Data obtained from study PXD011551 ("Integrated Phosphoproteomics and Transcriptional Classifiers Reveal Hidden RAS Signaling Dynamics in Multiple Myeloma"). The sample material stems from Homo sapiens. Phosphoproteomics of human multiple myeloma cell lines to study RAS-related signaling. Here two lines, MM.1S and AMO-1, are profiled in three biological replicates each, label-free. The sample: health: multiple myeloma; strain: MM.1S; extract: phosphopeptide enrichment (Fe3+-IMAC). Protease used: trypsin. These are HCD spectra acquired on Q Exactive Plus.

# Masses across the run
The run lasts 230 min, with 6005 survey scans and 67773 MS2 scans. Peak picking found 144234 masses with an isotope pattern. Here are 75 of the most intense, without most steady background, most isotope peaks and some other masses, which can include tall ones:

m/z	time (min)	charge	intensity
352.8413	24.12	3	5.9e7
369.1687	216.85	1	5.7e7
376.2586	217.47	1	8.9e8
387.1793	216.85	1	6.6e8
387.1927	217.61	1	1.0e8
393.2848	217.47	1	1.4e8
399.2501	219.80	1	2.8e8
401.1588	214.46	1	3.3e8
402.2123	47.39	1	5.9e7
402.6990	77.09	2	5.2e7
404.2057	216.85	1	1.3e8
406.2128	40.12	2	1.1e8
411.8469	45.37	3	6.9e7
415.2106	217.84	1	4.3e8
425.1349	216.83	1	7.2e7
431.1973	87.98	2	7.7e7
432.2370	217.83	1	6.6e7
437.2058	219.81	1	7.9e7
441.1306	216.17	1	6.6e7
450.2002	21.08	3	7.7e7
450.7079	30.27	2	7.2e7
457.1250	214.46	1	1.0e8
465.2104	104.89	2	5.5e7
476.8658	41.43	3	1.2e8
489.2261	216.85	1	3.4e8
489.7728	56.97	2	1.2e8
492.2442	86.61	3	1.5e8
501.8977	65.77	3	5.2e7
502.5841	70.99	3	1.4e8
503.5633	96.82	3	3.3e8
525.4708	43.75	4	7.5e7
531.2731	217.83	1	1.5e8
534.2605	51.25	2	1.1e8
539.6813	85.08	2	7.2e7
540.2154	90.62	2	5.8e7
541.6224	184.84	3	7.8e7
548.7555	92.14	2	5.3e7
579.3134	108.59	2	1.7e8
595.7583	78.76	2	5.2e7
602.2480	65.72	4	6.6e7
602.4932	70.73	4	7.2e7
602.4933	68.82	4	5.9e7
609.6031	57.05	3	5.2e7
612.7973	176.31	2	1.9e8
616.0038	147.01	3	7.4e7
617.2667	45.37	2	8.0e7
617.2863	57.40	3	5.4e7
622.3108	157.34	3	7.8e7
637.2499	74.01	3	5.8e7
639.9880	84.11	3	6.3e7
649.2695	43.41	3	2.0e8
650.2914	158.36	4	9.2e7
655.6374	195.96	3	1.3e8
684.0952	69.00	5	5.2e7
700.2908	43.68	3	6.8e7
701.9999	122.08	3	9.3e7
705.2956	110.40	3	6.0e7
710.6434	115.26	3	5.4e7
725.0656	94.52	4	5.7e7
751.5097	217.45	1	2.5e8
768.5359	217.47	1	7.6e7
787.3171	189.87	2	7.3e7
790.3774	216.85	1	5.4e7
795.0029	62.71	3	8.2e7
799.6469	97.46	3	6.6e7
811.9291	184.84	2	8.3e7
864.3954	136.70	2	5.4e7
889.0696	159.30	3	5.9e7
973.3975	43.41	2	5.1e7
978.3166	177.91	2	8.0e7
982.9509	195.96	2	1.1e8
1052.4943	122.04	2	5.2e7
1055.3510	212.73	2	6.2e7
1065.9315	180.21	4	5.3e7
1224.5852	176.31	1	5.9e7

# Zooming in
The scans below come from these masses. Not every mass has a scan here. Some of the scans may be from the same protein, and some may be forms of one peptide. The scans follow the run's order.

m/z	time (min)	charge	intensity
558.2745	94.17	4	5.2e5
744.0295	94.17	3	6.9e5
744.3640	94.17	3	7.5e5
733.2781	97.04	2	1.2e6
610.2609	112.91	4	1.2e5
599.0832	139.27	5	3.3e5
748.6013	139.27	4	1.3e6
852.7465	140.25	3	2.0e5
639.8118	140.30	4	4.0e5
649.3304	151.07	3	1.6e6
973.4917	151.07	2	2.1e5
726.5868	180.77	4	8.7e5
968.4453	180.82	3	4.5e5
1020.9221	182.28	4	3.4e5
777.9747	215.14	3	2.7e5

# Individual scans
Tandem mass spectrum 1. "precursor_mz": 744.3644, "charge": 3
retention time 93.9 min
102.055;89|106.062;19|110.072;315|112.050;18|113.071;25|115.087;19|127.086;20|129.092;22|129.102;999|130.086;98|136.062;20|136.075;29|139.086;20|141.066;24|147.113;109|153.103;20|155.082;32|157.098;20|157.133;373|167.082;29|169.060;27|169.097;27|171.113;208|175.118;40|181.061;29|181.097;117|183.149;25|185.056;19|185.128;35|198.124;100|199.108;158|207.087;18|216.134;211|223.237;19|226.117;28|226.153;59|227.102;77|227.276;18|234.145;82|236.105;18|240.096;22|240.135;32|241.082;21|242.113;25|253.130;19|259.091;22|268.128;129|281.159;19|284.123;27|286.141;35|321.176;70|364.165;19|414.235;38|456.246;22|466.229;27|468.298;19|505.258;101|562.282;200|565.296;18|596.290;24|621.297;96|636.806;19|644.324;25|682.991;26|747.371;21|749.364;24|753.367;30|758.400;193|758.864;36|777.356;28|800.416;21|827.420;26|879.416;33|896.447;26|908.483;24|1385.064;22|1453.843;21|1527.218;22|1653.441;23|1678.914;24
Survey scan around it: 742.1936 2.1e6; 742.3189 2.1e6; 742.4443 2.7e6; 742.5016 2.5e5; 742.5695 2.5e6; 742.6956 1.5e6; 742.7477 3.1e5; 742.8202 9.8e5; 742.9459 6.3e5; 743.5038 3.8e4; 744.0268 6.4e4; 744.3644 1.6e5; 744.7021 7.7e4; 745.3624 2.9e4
Sequence: ALPTSKPEGSLHSS(+79.97)PVGPSSSK selected as M+1 - moderate; else ALPTSKPEGSLHS(+79.97)SPVGPSSSK selected as M+1 - very weak
Fragment matches for the leading candidate: E immonium (102.055); H immonium (110.072); y1-H2O+ (129.102); y1-NH3+ (130.086); y1+ (147.113); a2+ (157.133); b2+ (185.128); y2-H2O+ (216.134); y2+ (234.145); int GPS (242.113); y5++ (253.130); int PTS-H2O (268.128); int PEG (284.123); int PTS (286.141); y3+ (321.176); int PTSK (414.235); y5+ (505.258); y6+ (562.282); int PEGSLH (621.297); y7-NH3+ (644.324); y8+ (758.400); y9-H3PO4+ (827.420)

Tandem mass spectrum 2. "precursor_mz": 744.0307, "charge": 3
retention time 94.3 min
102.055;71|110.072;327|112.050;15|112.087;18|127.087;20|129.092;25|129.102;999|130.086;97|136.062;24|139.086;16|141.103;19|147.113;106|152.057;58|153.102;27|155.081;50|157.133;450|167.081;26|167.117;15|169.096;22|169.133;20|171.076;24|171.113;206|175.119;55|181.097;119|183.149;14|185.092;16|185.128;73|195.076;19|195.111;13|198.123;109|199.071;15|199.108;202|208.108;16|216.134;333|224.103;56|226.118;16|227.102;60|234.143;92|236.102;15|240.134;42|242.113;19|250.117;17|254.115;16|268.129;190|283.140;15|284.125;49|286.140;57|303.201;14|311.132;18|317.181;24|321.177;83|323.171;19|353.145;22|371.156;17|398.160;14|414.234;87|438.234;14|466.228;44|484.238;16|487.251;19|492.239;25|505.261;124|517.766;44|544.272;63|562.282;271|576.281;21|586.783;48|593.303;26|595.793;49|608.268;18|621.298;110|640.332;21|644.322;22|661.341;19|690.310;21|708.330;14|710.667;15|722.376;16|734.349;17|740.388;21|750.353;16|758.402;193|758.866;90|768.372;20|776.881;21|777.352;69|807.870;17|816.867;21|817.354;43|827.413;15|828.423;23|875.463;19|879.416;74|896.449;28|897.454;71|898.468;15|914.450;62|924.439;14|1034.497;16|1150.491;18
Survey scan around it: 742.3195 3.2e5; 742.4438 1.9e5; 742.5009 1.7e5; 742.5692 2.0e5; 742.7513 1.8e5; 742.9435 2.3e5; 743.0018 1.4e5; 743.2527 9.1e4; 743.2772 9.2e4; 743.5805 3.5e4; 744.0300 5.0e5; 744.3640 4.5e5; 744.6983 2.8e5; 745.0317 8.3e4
Sequence: ALPTSKPEGSLHSS(+79.97)PVGPSSSK - strong; else ALPTSKPEGSLHS(+79.97)SPVGPSSSK - very weak
Fragment matches for the leading candidate: E immonium (102.055); H immonium (110.072); y1-H2O+ (129.102); y1-NH3+ (130.086); y1+ (147.113); a2+ (157.133); b2-H2O+ (167.117); b2+ (185.128); y2-H2O+ (216.134); int GPS-H2O (224.103); y2+ (234.143); int GPS (242.113); int PTS-H2O (268.129); int PEG (284.125); int PTS (286.140); int TSK (317.181); y3+ (321.177); int PEGS (371.156); int PTSK (414.234); int PVGPS (438.234); int PEGSL (484.238); y5-H2O+ (487.251); y5+ (505.261); y6-H2O+ (544.272); y6+ (562.282); int PEGSLH (621.298); int PTSKPE (640.332); y7-NH3+ (644.322); y8-H2O+ (740.388); y8+ (758.402); y16++ (816.867); y10-H3PO4+ (914.450)

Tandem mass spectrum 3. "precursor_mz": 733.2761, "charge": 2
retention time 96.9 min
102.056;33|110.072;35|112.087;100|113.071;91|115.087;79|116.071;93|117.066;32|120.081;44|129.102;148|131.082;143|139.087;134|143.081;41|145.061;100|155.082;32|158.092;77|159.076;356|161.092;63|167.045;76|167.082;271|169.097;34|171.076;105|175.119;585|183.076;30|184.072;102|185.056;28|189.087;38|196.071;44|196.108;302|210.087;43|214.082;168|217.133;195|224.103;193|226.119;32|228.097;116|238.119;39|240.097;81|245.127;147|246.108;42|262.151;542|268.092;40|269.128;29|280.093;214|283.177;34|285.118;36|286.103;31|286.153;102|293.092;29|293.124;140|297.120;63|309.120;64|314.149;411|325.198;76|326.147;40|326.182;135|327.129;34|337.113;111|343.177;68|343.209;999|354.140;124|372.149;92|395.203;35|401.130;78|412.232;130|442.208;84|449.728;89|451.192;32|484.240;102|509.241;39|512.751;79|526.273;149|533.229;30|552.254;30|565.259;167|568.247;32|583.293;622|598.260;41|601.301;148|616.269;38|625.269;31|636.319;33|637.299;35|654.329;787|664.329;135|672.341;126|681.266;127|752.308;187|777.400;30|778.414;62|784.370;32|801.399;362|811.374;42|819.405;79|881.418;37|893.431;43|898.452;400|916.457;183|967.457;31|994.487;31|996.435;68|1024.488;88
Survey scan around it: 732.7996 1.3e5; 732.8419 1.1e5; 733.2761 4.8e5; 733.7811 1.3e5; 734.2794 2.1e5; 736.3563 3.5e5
Sequence: TGSGS(+79.97)PFAGNS(+79.97)PAR - very strong
Fragment matches: R-NH3 immonium (112.087); int GS-CO (117.066); F immonium (120.081); a2+ (131.082); int GS (145.061); y1-NH3+ (158.092); b2+ (159.076); int PA (169.097); y1+ (175.119); int PF-CO (217.133); b3-H2O+ (228.097); int PF (245.127); b3+ (246.108); b4-H2O+ (285.118); y3-H2O+ (325.198); y3-NH3+ (326.182); y3+ (343.209); b5-H3PO4+ (372.149); y4-H3PO4+ (412.232); y9-H3PO4++ (449.728); y5-H3PO4+ (526.273); y10-H3PO4++ (533.229); y6-H3PO4+ (583.293); b7-H3PO4+ (616.269); y7-H3PO4+ (654.329); y6+ (681.266); y7+ (752.308); y8-H3PO4+ (801.399); y9-H3PO4+ (898.452); y9+ (996.435)

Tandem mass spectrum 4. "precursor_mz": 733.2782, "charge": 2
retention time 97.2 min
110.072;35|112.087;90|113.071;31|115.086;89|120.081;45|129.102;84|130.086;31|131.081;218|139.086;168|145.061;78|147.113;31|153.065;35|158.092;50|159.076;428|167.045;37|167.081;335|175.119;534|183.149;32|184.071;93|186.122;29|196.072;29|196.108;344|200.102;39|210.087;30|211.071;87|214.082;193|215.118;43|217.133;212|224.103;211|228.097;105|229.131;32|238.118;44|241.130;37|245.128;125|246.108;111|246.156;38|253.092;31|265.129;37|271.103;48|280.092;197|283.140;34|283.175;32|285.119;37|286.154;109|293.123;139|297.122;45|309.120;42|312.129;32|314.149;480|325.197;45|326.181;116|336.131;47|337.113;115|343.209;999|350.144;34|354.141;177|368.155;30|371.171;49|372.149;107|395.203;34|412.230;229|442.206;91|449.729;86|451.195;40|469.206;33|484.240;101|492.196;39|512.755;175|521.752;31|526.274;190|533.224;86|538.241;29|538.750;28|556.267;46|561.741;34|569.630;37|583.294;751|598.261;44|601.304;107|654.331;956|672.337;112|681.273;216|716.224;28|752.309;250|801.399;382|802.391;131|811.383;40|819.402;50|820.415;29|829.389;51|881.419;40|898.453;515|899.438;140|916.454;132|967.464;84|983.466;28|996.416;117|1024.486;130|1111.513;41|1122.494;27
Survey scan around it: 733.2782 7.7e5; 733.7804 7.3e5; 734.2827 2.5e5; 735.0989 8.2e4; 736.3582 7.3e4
Same precursor as scan 3 and at about the same time. Recurring here: scan 3's b2+, b3+, y1+, y3+, y6+ and y7+.
Sequence: TGSGS(+79.97)PFAGNS(+79.97)PAR - very strong
Fragment matches: R-NH3 immonium (112.087); F immonium (120.081); a2+ (131.081); int GS (145.061); y1-NH3+ (158.092); b2+ (159.076); y1+ (175.119); int PF-CO (217.133); b3-H2O+ (228.097); y2-NH3+ (229.131); int PF (245.128); b3+ (246.108); y2+ (246.156); b4-H2O+ (285.119); y3-H2O+ (325.197); y3-NH3+ (326.181); y3+ (343.209); b5-H3PO4+ (372.149); y4-H3PO4+ (412.230); y9-H3PO4++ (449.729); b6-H3PO4+ (469.206); y4-H2O+ (492.196); y5-H3PO4+ (526.274); y10-H3PO4++ (533.224); y11-H3PO4++ (561.741); y6-H3PO4+ (583.294); y7-H3PO4+ (654.331); y6+ (681.273); y7+ (752.309); y8-H3PO4+ (801.399); y9-H3PO4+ (898.453)

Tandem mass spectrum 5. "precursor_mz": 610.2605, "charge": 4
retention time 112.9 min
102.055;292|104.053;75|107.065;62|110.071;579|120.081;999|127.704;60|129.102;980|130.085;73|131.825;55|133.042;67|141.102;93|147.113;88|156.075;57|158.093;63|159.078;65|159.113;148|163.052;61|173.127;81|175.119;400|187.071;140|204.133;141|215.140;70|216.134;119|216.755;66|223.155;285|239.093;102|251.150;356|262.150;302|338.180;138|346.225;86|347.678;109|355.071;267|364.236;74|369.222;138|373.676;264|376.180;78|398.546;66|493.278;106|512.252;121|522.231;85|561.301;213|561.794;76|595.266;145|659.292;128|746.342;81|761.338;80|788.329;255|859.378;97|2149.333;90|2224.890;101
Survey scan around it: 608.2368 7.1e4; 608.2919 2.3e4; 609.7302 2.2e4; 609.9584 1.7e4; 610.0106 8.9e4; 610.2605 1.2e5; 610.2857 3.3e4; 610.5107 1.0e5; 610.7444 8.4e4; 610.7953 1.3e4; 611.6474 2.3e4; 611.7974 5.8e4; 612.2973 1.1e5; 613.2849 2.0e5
Sequence: HILEDS(+79.97)C(+57.02)AELGESKEHMESR selected as M+1 - strong
Fragment matches: E immonium (102.055); M immonium (104.053); H immonium (110.071); C(cam) immonium (133.042); y1-NH3+ (158.093); y1+ (175.119); a2+ (223.155); b2+ (251.150); y2+ (262.150); b3-H2O+ (346.225); b3+ (364.236); b4+ (493.278); y4+ (522.231); y10++ (595.266); y5+ (659.292); y6+ (788.329)

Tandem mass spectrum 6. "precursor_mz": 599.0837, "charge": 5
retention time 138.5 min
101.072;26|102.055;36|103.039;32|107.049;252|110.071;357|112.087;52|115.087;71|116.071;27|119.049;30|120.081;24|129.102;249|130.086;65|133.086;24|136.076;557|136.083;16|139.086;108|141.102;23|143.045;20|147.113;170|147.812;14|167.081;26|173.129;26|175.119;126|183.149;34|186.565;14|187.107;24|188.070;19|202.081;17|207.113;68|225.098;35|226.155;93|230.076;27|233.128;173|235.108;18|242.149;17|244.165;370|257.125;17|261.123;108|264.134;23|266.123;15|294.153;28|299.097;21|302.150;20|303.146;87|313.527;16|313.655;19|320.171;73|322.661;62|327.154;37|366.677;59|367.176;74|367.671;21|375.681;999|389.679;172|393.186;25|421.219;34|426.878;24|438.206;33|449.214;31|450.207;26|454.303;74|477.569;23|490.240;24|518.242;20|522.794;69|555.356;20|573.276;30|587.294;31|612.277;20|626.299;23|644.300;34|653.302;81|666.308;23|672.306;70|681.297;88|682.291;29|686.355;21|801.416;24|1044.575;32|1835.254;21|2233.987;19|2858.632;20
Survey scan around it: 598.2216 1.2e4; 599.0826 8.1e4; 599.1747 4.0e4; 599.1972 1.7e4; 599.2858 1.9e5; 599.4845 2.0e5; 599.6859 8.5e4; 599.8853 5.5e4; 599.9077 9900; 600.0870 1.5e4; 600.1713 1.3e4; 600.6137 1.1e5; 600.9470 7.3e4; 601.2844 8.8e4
Sequence: YREYS(+79.97)PPYAPSHQQYPPSHATPLPK - strong; else YREYSPPYAPSHQQY(+79.97)PPSHATPLPK - very weak
Fragment matches for the leading candidate: Q immonium (101.072); E immonium (102.055); H immonium (110.071); R-NH3 immonium (112.087); y1-H2O+ (129.102); y1-NH3+ (130.086); Y immonium (136.076); y1+ (147.113); y2-H2O+ (226.155); y2+ (244.165); b2-NH3+ (303.146); b2+ (320.171); b6-H3PO4++ (389.679); int APSH (393.186); a3+ (421.219); b7-H3PO4++ (438.206); b3+ (449.214); int PSHQ (450.207); y4+ (454.303); int PPSHA (490.240); y10++ (522.794); b4+ (612.277); int PYAPSH (653.302); b5-H3PO4+ (681.297); b16+++ (682.291); y10+ (1044.575)

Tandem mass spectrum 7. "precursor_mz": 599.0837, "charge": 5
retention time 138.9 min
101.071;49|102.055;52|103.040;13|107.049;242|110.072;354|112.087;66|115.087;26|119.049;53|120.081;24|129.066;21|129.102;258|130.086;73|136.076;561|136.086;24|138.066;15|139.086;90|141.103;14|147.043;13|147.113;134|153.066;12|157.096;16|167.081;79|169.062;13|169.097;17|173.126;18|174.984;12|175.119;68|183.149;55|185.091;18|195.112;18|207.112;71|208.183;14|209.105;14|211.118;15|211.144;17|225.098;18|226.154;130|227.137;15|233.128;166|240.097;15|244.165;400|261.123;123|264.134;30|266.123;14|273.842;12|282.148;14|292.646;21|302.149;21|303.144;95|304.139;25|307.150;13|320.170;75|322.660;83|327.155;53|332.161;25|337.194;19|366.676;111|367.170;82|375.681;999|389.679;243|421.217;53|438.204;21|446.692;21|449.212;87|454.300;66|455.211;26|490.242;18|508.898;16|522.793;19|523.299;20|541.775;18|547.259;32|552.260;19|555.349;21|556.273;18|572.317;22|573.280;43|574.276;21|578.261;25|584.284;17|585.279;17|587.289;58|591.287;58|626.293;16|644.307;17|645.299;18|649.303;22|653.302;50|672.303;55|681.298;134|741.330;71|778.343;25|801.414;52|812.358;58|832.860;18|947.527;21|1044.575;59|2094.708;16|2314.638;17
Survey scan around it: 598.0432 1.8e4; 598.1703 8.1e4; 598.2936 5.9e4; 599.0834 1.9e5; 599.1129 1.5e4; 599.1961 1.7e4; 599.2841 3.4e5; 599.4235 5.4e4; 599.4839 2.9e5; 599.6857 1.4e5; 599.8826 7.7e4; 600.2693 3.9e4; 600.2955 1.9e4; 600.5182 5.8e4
The same precursor as scan 6 and at about the same time. Recurring here: that scan's b2+, b3+, y1+, y2+, y4+, y10+ and y10++.
Sequence: YREYS(+79.97)PPYAPSHQQYPPSHATPLPK - strong
Fragment matches: Q immonium (101.071); E immonium (102.055); H immonium (110.072); R-NH3 immonium (112.087); y1-H2O+ (129.102); y1-NH3+ (130.086); Y immonium (136.076); y1+ (147.113); y2-H2O+ (226.154); y2-NH3+ (227.137); y2+ (244.165); b2-NH3+ (303.144); b2+ (320.170); int PYA (332.161); b6-H3PO4++ (389.679); a3+ (421.217); b7-H3PO4++ (438.204); b3+ (449.212); y4+ (454.300); int PPSHA (490.242); y10++ (522.793); y10++ 13C (523.299); y5+ (555.349); int PPSHAT (591.287); int PYAPSH (653.302); b5-H3PO4+ (681.298); int PSHQQY (741.330); b6-H3PO4+ (778.343); y9+ (947.527); y10+ (1044.575)

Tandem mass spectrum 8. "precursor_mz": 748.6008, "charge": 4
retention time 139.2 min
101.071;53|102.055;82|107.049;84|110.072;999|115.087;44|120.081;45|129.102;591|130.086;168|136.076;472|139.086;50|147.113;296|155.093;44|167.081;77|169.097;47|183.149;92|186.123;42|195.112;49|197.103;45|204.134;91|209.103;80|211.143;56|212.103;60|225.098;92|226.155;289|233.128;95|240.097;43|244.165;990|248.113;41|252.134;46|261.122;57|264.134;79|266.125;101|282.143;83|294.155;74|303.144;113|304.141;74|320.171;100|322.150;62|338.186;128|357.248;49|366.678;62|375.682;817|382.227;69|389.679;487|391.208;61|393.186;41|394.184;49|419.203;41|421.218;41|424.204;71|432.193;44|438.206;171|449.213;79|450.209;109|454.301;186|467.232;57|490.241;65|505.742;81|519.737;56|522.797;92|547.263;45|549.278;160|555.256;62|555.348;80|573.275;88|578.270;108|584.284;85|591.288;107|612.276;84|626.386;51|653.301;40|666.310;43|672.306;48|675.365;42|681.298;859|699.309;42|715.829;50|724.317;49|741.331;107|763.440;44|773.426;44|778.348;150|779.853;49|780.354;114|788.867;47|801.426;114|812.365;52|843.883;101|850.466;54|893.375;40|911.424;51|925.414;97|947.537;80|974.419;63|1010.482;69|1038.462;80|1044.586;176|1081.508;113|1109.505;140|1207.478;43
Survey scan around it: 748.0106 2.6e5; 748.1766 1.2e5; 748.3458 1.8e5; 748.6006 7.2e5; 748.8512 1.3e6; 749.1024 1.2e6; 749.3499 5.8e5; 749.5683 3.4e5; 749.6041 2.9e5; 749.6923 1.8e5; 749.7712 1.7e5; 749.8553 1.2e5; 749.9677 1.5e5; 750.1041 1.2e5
Same neutral mass as scan 6, in a different charge state. The peaks in common include scan 6's b2+, b3+, b4+, y1+, y2+, y4+, y10+ and y10++.
Sequence: YREYS(+79.97)PPYAPSHQQYPPSHATPLPK - very strong
Fragment matches: Q immonium (101.071); E immonium (102.055); H immonium (110.072); y1-H2O+ (129.102); y1-NH3+ (130.086); Y immonium (136.076); y1+ (147.113); int AP (169.097); int PL-CO (183.149); int PP (195.112); int SH-CO (197.103); int HA (209.103); int PL (211.143); int SH (225.098); y2-H2O+ (226.155); int PY-CO (233.128); y2+ (244.165); int PY (261.122); int PPS-H2O (264.134); int HQ (266.125); int PPS (282.143); b2-NH3+ (303.144); int PSH-H2O (304.141); b2+ (320.171); int PSH (322.150); y3+ (357.248); y7++ (382.227); b6-H3PO4++ (389.679); int APSH (393.186); int HQQ (394.184); int PPSH (419.203); a3+ (421.218); b7-H3PO4++ (438.206); b3+ (449.213); int PSHQ (450.209); y4+ (454.301); int PPSHA (490.241); b8-H3PO4++ (519.737); y10++ (522.797); b9-H3PO4++ (555.256); y5+ (555.348); int PSHQQ (578.270); a4+ (584.284); int PPSHAT (591.288); b4+ (612.276); y6+ (626.386); int PYAPSH (653.301); b5-H3PO4+ (681.298); b12-H3PO4++ (715.829); int PSHQQY (741.331); y7+ (763.440); b6-H3PO4+ (778.348); b13-H3PO4++ (779.853); b14-H3PO4++ (843.883); b15-H3PO4++ (925.414); y9+ (947.537); b8-H3PO4+ (1038.462); y10+ (1044.586); b9-H3PO4+ (1109.505); b9+ (1207.478)

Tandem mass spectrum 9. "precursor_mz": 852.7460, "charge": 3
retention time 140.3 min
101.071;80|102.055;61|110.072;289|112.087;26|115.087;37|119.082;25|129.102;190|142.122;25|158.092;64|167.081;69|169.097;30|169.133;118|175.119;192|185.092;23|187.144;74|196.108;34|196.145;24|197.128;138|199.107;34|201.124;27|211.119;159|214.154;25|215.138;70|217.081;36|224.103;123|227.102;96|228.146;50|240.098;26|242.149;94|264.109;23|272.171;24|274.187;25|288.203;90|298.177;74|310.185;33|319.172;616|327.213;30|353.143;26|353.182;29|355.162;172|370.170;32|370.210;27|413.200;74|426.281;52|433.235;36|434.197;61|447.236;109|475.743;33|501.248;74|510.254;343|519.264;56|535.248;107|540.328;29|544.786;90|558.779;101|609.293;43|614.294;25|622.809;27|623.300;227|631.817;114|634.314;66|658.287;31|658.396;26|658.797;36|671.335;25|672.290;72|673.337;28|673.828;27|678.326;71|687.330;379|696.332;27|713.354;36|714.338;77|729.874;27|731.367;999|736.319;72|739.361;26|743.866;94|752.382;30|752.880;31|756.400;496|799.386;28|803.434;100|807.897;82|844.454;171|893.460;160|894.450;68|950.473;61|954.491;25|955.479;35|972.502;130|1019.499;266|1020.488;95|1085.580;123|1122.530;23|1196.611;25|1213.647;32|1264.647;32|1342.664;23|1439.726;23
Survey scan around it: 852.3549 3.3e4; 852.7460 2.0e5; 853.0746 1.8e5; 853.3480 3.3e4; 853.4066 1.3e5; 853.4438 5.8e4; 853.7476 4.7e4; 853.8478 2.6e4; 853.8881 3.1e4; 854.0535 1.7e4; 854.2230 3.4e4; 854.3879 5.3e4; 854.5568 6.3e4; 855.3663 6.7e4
Sequence: ARVVNTDHGS(+79.97)PEQLQIPVTDSGR - very strong
Fragment matches: Q immonium (101.071); E immonium (102.055); H immonium (110.072); R-NH3 immonium (112.087); y1-NH3+ (158.092); int PV-CO (169.133); y1+ (175.119); int PV (197.128); int PE-CO (199.107); int VT (201.124); b2-NH3+ (211.119); int QL-CO (214.154); int TD (217.081); int PE (227.102); b2+ (228.146); int QL (242.149); int PVT (298.177); b3-NH3+ (310.185); y3+ (319.172); b3+ (327.213); int PEQ (355.162); int QLQ (370.210); int PVTD (413.200); b4+ (426.281); y4+ (434.197); b8++ (447.236); b9++ (475.743); b10-H3PO4++ (510.254); y5+ (535.248); b5+ (540.328); b11-H3PO4++ (558.779); b12-H3PO4++ (623.300); y6+ (634.314); b12++ (672.290); b13-H3PO4++ (687.330); y7-H2O+ (713.354); y7-NH3+ (714.338); y7+ (731.367); b13++ (736.319); b7-NH3+ (739.361); b14-H3PO4++ (743.866); b7+ (756.400); b15-H3PO4++ (807.897); y8+ (844.454); b8+ (893.460); b9+ (950.473); y9-H2O+ (954.491); y9-NH3+ (955.479); y9+ (972.502); b10-H3PO4+ (1019.499); y10+ (1085.580); y11-NH3+ (1196.611); y11+ (1213.647); y13+ (1439.726)

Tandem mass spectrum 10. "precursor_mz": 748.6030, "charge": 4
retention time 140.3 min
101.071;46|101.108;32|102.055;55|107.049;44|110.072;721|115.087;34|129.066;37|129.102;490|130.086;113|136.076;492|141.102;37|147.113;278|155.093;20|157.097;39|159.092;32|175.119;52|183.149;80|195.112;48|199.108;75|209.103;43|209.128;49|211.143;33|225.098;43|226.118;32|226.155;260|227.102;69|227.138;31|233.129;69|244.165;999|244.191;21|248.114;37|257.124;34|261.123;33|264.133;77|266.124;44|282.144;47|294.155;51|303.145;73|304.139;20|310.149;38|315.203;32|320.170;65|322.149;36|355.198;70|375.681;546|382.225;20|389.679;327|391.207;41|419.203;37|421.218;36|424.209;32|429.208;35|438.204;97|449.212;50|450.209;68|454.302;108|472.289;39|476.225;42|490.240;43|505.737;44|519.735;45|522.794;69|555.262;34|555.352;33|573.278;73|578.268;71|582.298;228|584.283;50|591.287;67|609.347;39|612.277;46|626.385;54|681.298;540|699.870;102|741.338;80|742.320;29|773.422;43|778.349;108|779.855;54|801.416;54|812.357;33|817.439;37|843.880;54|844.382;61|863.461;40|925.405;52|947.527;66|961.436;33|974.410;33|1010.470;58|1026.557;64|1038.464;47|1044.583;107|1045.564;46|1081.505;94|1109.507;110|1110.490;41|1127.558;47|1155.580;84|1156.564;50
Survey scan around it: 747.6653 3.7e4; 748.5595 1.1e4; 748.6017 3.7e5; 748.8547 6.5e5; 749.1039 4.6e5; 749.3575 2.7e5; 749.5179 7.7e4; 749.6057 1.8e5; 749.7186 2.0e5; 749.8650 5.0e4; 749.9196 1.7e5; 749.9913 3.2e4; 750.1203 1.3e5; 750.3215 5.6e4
The same neutral mass as scan 6, in a different charge state, but 2 min later. Recurring here: scan 6's b2+, b3+, b4+, y1+, y2+, y4+, y10+ and y10++.
Sequence: YREYS(+79.97)PPYAPSHQQYPPSHATPLPK - very strong
Fragment matches: Q immonium (101.071); K immonium (101.108); E immonium (102.055); H immonium (110.072); y1-H2O+ (129.102); y1-NH3+ (130.086); Y immonium (136.076); y1+ (147.113); int PL-CO (183.149); int PP (195.112); int TP (199.108); int HA (209.103); int PL (211.143); int SH (225.098); y2-H2O+ (226.155); y2-NH3+ (227.138); int PY-CO (233.129); y2+ (244.165); int QQ (257.124); int PY (261.123); int PPS-H2O (264.133); int HQ (266.124); int PPS (282.144); b2-NH3+ (303.145); int PSH-H2O (304.139); int HAT (310.149); b2+ (320.170); int PSH (322.149); y7++ (382.225); b6-H3PO4++ (389.679); int PPSH (419.203); a3+ (421.218); b7-H3PO4++ (438.204); b3+ (449.212); int PSHQ (450.209); y4+ (454.302); int PPSHA (490.240); b8-H3PO4++ (519.735); y10++ (522.794); b9-H3PO4++ (555.262); y5+ (555.352); int PSHQQ (578.268); a4+ (584.283); int PPSHAT (591.287); b4+ (612.277); y6+ (626.385); b5-H3PO4+ (681.298); b6-H3PO4+ (778.349); b13-H3PO4++ (779.855); b14-H3PO4++ (843.880); b14-H3PO4++ 13C (844.382); y9+ (947.527); b15++ (974.410); b8-H3PO4+ (1038.464); y10+ (1044.583); b9-H3PO4+ (1109.507)

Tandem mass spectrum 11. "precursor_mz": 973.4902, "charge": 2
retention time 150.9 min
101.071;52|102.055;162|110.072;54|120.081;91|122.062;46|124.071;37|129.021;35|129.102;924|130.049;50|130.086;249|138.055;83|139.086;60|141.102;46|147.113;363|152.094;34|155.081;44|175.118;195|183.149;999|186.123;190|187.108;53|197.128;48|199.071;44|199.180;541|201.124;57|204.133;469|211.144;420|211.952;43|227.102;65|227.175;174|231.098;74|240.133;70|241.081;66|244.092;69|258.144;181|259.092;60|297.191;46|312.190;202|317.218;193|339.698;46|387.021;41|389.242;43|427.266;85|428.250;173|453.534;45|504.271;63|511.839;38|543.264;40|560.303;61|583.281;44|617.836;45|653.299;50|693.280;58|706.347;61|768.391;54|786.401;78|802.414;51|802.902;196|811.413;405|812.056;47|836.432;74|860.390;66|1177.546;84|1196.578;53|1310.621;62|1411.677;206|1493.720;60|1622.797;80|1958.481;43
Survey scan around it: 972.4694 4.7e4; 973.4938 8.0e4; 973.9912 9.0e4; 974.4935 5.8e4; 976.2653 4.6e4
Sequence: LIPITGGNARS(+79.97)PEDQLGK - strong
Fragment matches: Q immonium (101.071); E immonium (102.055); y1-H2O+ (129.102); y1-NH3+ (130.086); y1+ (147.113); y2-H2O+ (186.123); y2-NH3+ (187.108); a2+ (199.180); y2+ (204.133); b2+ (227.175); int PIT (312.190); y3+ (317.218); y4-H2O+ (427.266); y4-NH3+ (428.250); y5+ (560.303); y14-H3PO4++ (706.347); y7-H2O+ (768.391); y7+ (786.401); y16-H3PO4++ (811.413); y14-H3PO4+ (1411.677)

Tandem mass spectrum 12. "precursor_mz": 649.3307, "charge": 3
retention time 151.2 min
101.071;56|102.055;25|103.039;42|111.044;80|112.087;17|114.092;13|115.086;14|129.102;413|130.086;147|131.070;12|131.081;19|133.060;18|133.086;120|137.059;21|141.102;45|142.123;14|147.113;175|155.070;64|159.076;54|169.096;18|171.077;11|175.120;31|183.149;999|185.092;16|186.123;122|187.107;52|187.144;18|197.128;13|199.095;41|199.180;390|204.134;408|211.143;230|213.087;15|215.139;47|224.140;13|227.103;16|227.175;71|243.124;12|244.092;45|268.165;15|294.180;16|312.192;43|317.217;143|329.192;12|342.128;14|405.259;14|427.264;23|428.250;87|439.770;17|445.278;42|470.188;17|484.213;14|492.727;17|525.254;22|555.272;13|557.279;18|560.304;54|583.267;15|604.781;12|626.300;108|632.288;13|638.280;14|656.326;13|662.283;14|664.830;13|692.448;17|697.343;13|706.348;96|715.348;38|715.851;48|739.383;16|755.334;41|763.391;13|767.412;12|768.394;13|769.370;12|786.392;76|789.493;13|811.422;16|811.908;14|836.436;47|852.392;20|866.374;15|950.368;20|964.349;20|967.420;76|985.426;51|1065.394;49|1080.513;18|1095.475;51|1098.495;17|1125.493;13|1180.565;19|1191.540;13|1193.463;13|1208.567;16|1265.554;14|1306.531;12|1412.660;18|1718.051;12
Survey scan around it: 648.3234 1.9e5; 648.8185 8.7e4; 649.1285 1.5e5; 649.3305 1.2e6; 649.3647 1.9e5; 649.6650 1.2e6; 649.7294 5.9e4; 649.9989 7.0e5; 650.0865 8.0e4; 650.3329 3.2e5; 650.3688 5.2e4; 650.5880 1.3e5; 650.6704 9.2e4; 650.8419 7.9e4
The same neutral mass as scan 11, at another charge and at about the same time. A modification may sit on another residue here, which would move the fragments between the two sites. Shared peaks include that scan's b2+, y1+, y2+, y3+, y5+ and y7+.
Sequence: LIPIT(+79.97)GGNARSPEDQLGK - moderate; else LIPITGGNARS(+79.97)PEDQLGK - very weak
Fragment matches for the leading candidate: Q immonium (101.071); E immonium (102.055); R-NH3 immonium (112.087); y1-H2O+ (129.102); y1-NH3+ (130.086); y1+ (147.113); y2-H2O+ (186.123); y2-NH3+ (187.107); a2+ (199.180); y2+ (204.134); b2+ (227.175); y3+ (317.217); int PED (342.128); y4-H2O+ (427.264); y4-NH3+ (428.250); y4+ (445.278); int PEDQ (470.188); y5+ (560.304); y13++ (664.830); y14-H3PO4++ (706.348); y14++ (755.334); y7-H2O+ (768.394); y7-NH3+ (769.370); y7+ (786.392); y16-H3PO4++ (811.422)

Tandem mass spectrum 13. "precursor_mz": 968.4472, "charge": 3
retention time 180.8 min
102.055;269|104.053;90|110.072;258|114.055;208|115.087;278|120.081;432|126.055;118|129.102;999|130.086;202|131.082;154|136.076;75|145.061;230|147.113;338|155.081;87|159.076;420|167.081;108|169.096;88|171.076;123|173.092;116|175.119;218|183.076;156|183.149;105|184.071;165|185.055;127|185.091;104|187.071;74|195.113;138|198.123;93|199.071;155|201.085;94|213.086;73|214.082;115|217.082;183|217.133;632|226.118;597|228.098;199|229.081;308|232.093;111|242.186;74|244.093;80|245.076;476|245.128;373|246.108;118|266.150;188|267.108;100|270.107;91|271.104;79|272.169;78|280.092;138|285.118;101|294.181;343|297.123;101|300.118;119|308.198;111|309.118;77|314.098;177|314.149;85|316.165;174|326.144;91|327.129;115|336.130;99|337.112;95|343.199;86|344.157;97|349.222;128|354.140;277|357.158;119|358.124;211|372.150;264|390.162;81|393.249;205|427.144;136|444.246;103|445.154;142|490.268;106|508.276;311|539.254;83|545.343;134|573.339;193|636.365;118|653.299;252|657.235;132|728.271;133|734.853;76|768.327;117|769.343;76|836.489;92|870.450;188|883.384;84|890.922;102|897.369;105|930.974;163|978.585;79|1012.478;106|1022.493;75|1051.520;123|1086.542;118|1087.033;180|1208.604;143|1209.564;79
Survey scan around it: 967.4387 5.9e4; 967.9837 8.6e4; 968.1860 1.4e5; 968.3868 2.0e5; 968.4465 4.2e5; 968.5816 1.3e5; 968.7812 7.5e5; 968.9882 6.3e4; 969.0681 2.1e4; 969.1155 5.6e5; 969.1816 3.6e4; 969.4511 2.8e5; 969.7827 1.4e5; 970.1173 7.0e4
Sequence: TGSGSPFAGNS(+79.97)PAREGEQDAASLKDVFK - strong
Fragment matches: E immonium (102.055); F immonium (120.081); y1-H2O+ (129.102); y1-NH3+ (130.086); a2+ (131.082); y1+ (147.113); b2+ (159.076); int SGS-H2O (214.082); b3-H2O+ (228.098); int SGS (232.093); b3+ (246.108); b4-H2O+ (285.118); y2+ (294.181); int PFA (316.165); int KDV (343.199); b5-H2O+ (372.150); b5+ (390.162); y3+ (393.249); int SLKD (444.246); y4-H2O+ (490.268); y4+ (508.276); y5+ (636.365); y7+ (836.489); y17++ (930.974); y21-H3PO4++ (1086.542); y23-H3PO4++ (1208.604)

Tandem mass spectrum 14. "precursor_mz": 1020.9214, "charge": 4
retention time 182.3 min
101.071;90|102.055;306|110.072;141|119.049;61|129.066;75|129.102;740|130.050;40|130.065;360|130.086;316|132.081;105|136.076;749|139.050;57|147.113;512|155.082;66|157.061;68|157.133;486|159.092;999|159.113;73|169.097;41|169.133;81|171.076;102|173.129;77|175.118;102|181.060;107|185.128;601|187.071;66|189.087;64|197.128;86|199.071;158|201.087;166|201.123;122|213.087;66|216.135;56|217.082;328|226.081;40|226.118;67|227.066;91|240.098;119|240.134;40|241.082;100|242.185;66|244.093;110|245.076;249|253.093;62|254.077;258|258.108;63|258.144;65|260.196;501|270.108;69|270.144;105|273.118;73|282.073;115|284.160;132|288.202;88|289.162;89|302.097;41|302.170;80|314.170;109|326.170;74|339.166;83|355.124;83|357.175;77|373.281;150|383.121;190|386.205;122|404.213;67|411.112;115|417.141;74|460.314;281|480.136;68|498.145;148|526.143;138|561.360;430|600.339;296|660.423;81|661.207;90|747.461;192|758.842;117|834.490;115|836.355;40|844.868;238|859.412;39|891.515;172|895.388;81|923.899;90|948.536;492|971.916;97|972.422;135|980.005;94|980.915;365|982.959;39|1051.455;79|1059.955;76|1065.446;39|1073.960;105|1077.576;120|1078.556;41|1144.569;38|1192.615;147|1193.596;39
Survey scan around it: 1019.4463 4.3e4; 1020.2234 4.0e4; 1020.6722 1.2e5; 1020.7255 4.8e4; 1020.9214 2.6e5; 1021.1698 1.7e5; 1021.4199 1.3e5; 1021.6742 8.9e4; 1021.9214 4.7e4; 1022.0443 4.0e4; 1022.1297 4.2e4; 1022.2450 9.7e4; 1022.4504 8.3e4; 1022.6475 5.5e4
Sequence: LAESSKQDRENEEGDTGNWYS(+79.97)S(+79.97)DEDEGGSSVTSILK selected as M+1 - weak; else LAESSKQDRENEEGDTGNWY(+79.97)S(+79.97)SDEDEGGSSVTSILK selected as M+1 - very weak; else LAESSKQDRENEEGDTGNWY(+79.97)SS(+79.97)DEDEGGSSVTSILK selected as M+1 - very weak
Fragment matches for the leading candidate: Q immonium (101.071); E immonium (102.055); y1-H2O+ (129.102); y1-NH3+ (130.086); Y immonium (136.076); y1+ (147.113); a2+ (157.133); W immonium (159.092); int TS-H2O (171.076); int VT-CO (173.129); b2+ (185.128); int EG (187.071); int TS (189.087); int ES-H2O (199.071); int AE (201.087); int VT (201.123); int SK (216.135); int ES (217.082); int DE-H2O (227.066); y2-H2O+ (242.185); int QD (244.093); int DE (245.076); y2+ (260.196); int TGN (273.118); int TSI-H2O (284.160); int EGD (302.097); int TSI (302.170); b3+ (314.170); y3+ (373.281); y4+ (460.314); y5+ (561.360); y6+ (660.423); y7+ (747.461); b13++ (758.842); y8+ (834.490); b15-NH3++ (836.355); b15++ (844.868); b8+ (859.412); y9+ (891.515); b16++ (895.388); b17++ (923.899); y10+ (948.536); b18-H2O++ (971.916); b18-NH3++ (972.422); b18++ (980.915); b19-NH3++ (1065.446); b19++ (1073.960); y11+ (1077.576); b10+ (1144.569); y12+ (1192.615)

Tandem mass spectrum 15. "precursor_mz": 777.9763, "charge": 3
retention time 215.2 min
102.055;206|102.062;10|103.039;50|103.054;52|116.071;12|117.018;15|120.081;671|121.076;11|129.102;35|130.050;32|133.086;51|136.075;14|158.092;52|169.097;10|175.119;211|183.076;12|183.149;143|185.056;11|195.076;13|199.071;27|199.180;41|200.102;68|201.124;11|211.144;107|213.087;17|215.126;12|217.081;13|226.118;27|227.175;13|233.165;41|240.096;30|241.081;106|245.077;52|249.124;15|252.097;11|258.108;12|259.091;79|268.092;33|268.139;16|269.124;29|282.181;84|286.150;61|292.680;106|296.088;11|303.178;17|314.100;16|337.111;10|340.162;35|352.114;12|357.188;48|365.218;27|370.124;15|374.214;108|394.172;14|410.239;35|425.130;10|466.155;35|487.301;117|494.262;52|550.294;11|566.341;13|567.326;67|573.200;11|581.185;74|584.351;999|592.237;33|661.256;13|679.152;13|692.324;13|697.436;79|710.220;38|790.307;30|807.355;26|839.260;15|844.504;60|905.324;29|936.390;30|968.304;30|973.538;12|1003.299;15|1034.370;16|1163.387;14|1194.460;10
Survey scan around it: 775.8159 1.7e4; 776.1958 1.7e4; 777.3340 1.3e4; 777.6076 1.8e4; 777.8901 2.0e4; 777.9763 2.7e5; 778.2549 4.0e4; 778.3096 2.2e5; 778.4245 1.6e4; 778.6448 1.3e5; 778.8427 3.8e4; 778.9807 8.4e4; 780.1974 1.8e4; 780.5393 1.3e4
Sequence: LLS(+79.97)S(+79.97)ES(+79.97)EDEEEFIPLAQR - very strong
Fragment matches: E immonium (102.055); F immonium (120.081); y1-NH3+ (158.092); y1+ (175.119); int IP-CO (183.149); a2+ (199.180); int AQ (200.102); int IP (211.144); int ED-CO (217.081); b2+ (227.175); int EE-H2O (241.081); int ED (245.077); int EE (259.091); int PLA (282.181); y2-NH3+ (286.150); y5++ (292.680); y2+ (303.178); y3-NH3+ (357.188); y3+ (374.214); b3+ (394.172); int PLAQ (410.239); y4+ (487.301); y5-NH3+ (567.326); y5+ (584.351); b5-H3PO4+ (592.237); y6+ (697.436); y7+ (844.504); y8+ (973.538); b8-H3PO4+ (1003.299)

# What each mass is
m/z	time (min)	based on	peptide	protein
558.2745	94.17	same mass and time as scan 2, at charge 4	ALPTSKPEGSLHSS(+79.97)PVGPSSSK (site uncertain)	ZC3H4
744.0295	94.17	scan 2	ALPTSKPEGSLHSS(+79.97)PVGPSSSK (site uncertain)	ZC3H4
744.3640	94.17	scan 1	ALPTSKPEGSLHSS(+79.97)PVGPSSSK selected as M+1 (site uncertain)	ZC3H4
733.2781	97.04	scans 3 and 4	TGSGS(+79.97)PFAGNS(+79.97)PAR	ZC3H4
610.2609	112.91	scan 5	HILEDS(+79.97)C(+57.02)AELGESKEHMESR selected as M+1	SDE2
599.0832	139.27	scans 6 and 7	YREYS(+79.97)PPYAPSHQQYPPSHATPLPK (site uncertain)	ZC3H4
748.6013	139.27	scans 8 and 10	YREYS(+79.97)PPYAPSHQQYPPSHATPLPK	ZC3H4
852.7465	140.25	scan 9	ARVVNTDHGS(+79.97)PEQLQIPVTDSGR	SDE2
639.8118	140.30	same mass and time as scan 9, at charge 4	ARVVNTDHGS(+79.97)PEQLQIPVTDSGR	SDE2
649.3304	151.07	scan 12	LIPIT(+79.97)GGNARSPEDQLGK (site uncertain)	TASOR
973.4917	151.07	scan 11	LIPITGGNARS(+79.97)PEDQLGK	TASOR
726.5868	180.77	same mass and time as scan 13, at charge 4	TGSGSPFAGNS(+79.97)PAREGEQDAASLKDVFK	ZC3H4
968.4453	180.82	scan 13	TGSGSPFAGNS(+79.97)PAREGEQDAASLKDVFK	ZC3H4
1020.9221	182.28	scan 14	LAESSKQDRENEEGDTGNWYS(+79.97)S(+79.97)DEDEGGSSVTSILK selected as M+1 (site uncertain)	ZC3H4
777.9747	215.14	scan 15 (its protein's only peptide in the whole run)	LLS(+79.97)S(+79.97)ES(+79.97)EDEEEFIPLAQR	EME1 (rests on one peptide)

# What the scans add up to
- Scans 1, 2, 3, 4, 6, 7, 8, 10, 13 and 14: 5 peptides of Zinc finger CCCH domain-containing protein 4 (ZC3H4, Q9UPT8). These scans cover residues 155-179, 787-822, 895-916 and 1265-1292 of its 1303 residues.
- Scans 5 and 9: 2 peptides of Splicing regulator SDE2 (SDE2, Q6IQ49). These scans cover residues 269-311 of its 451 residues.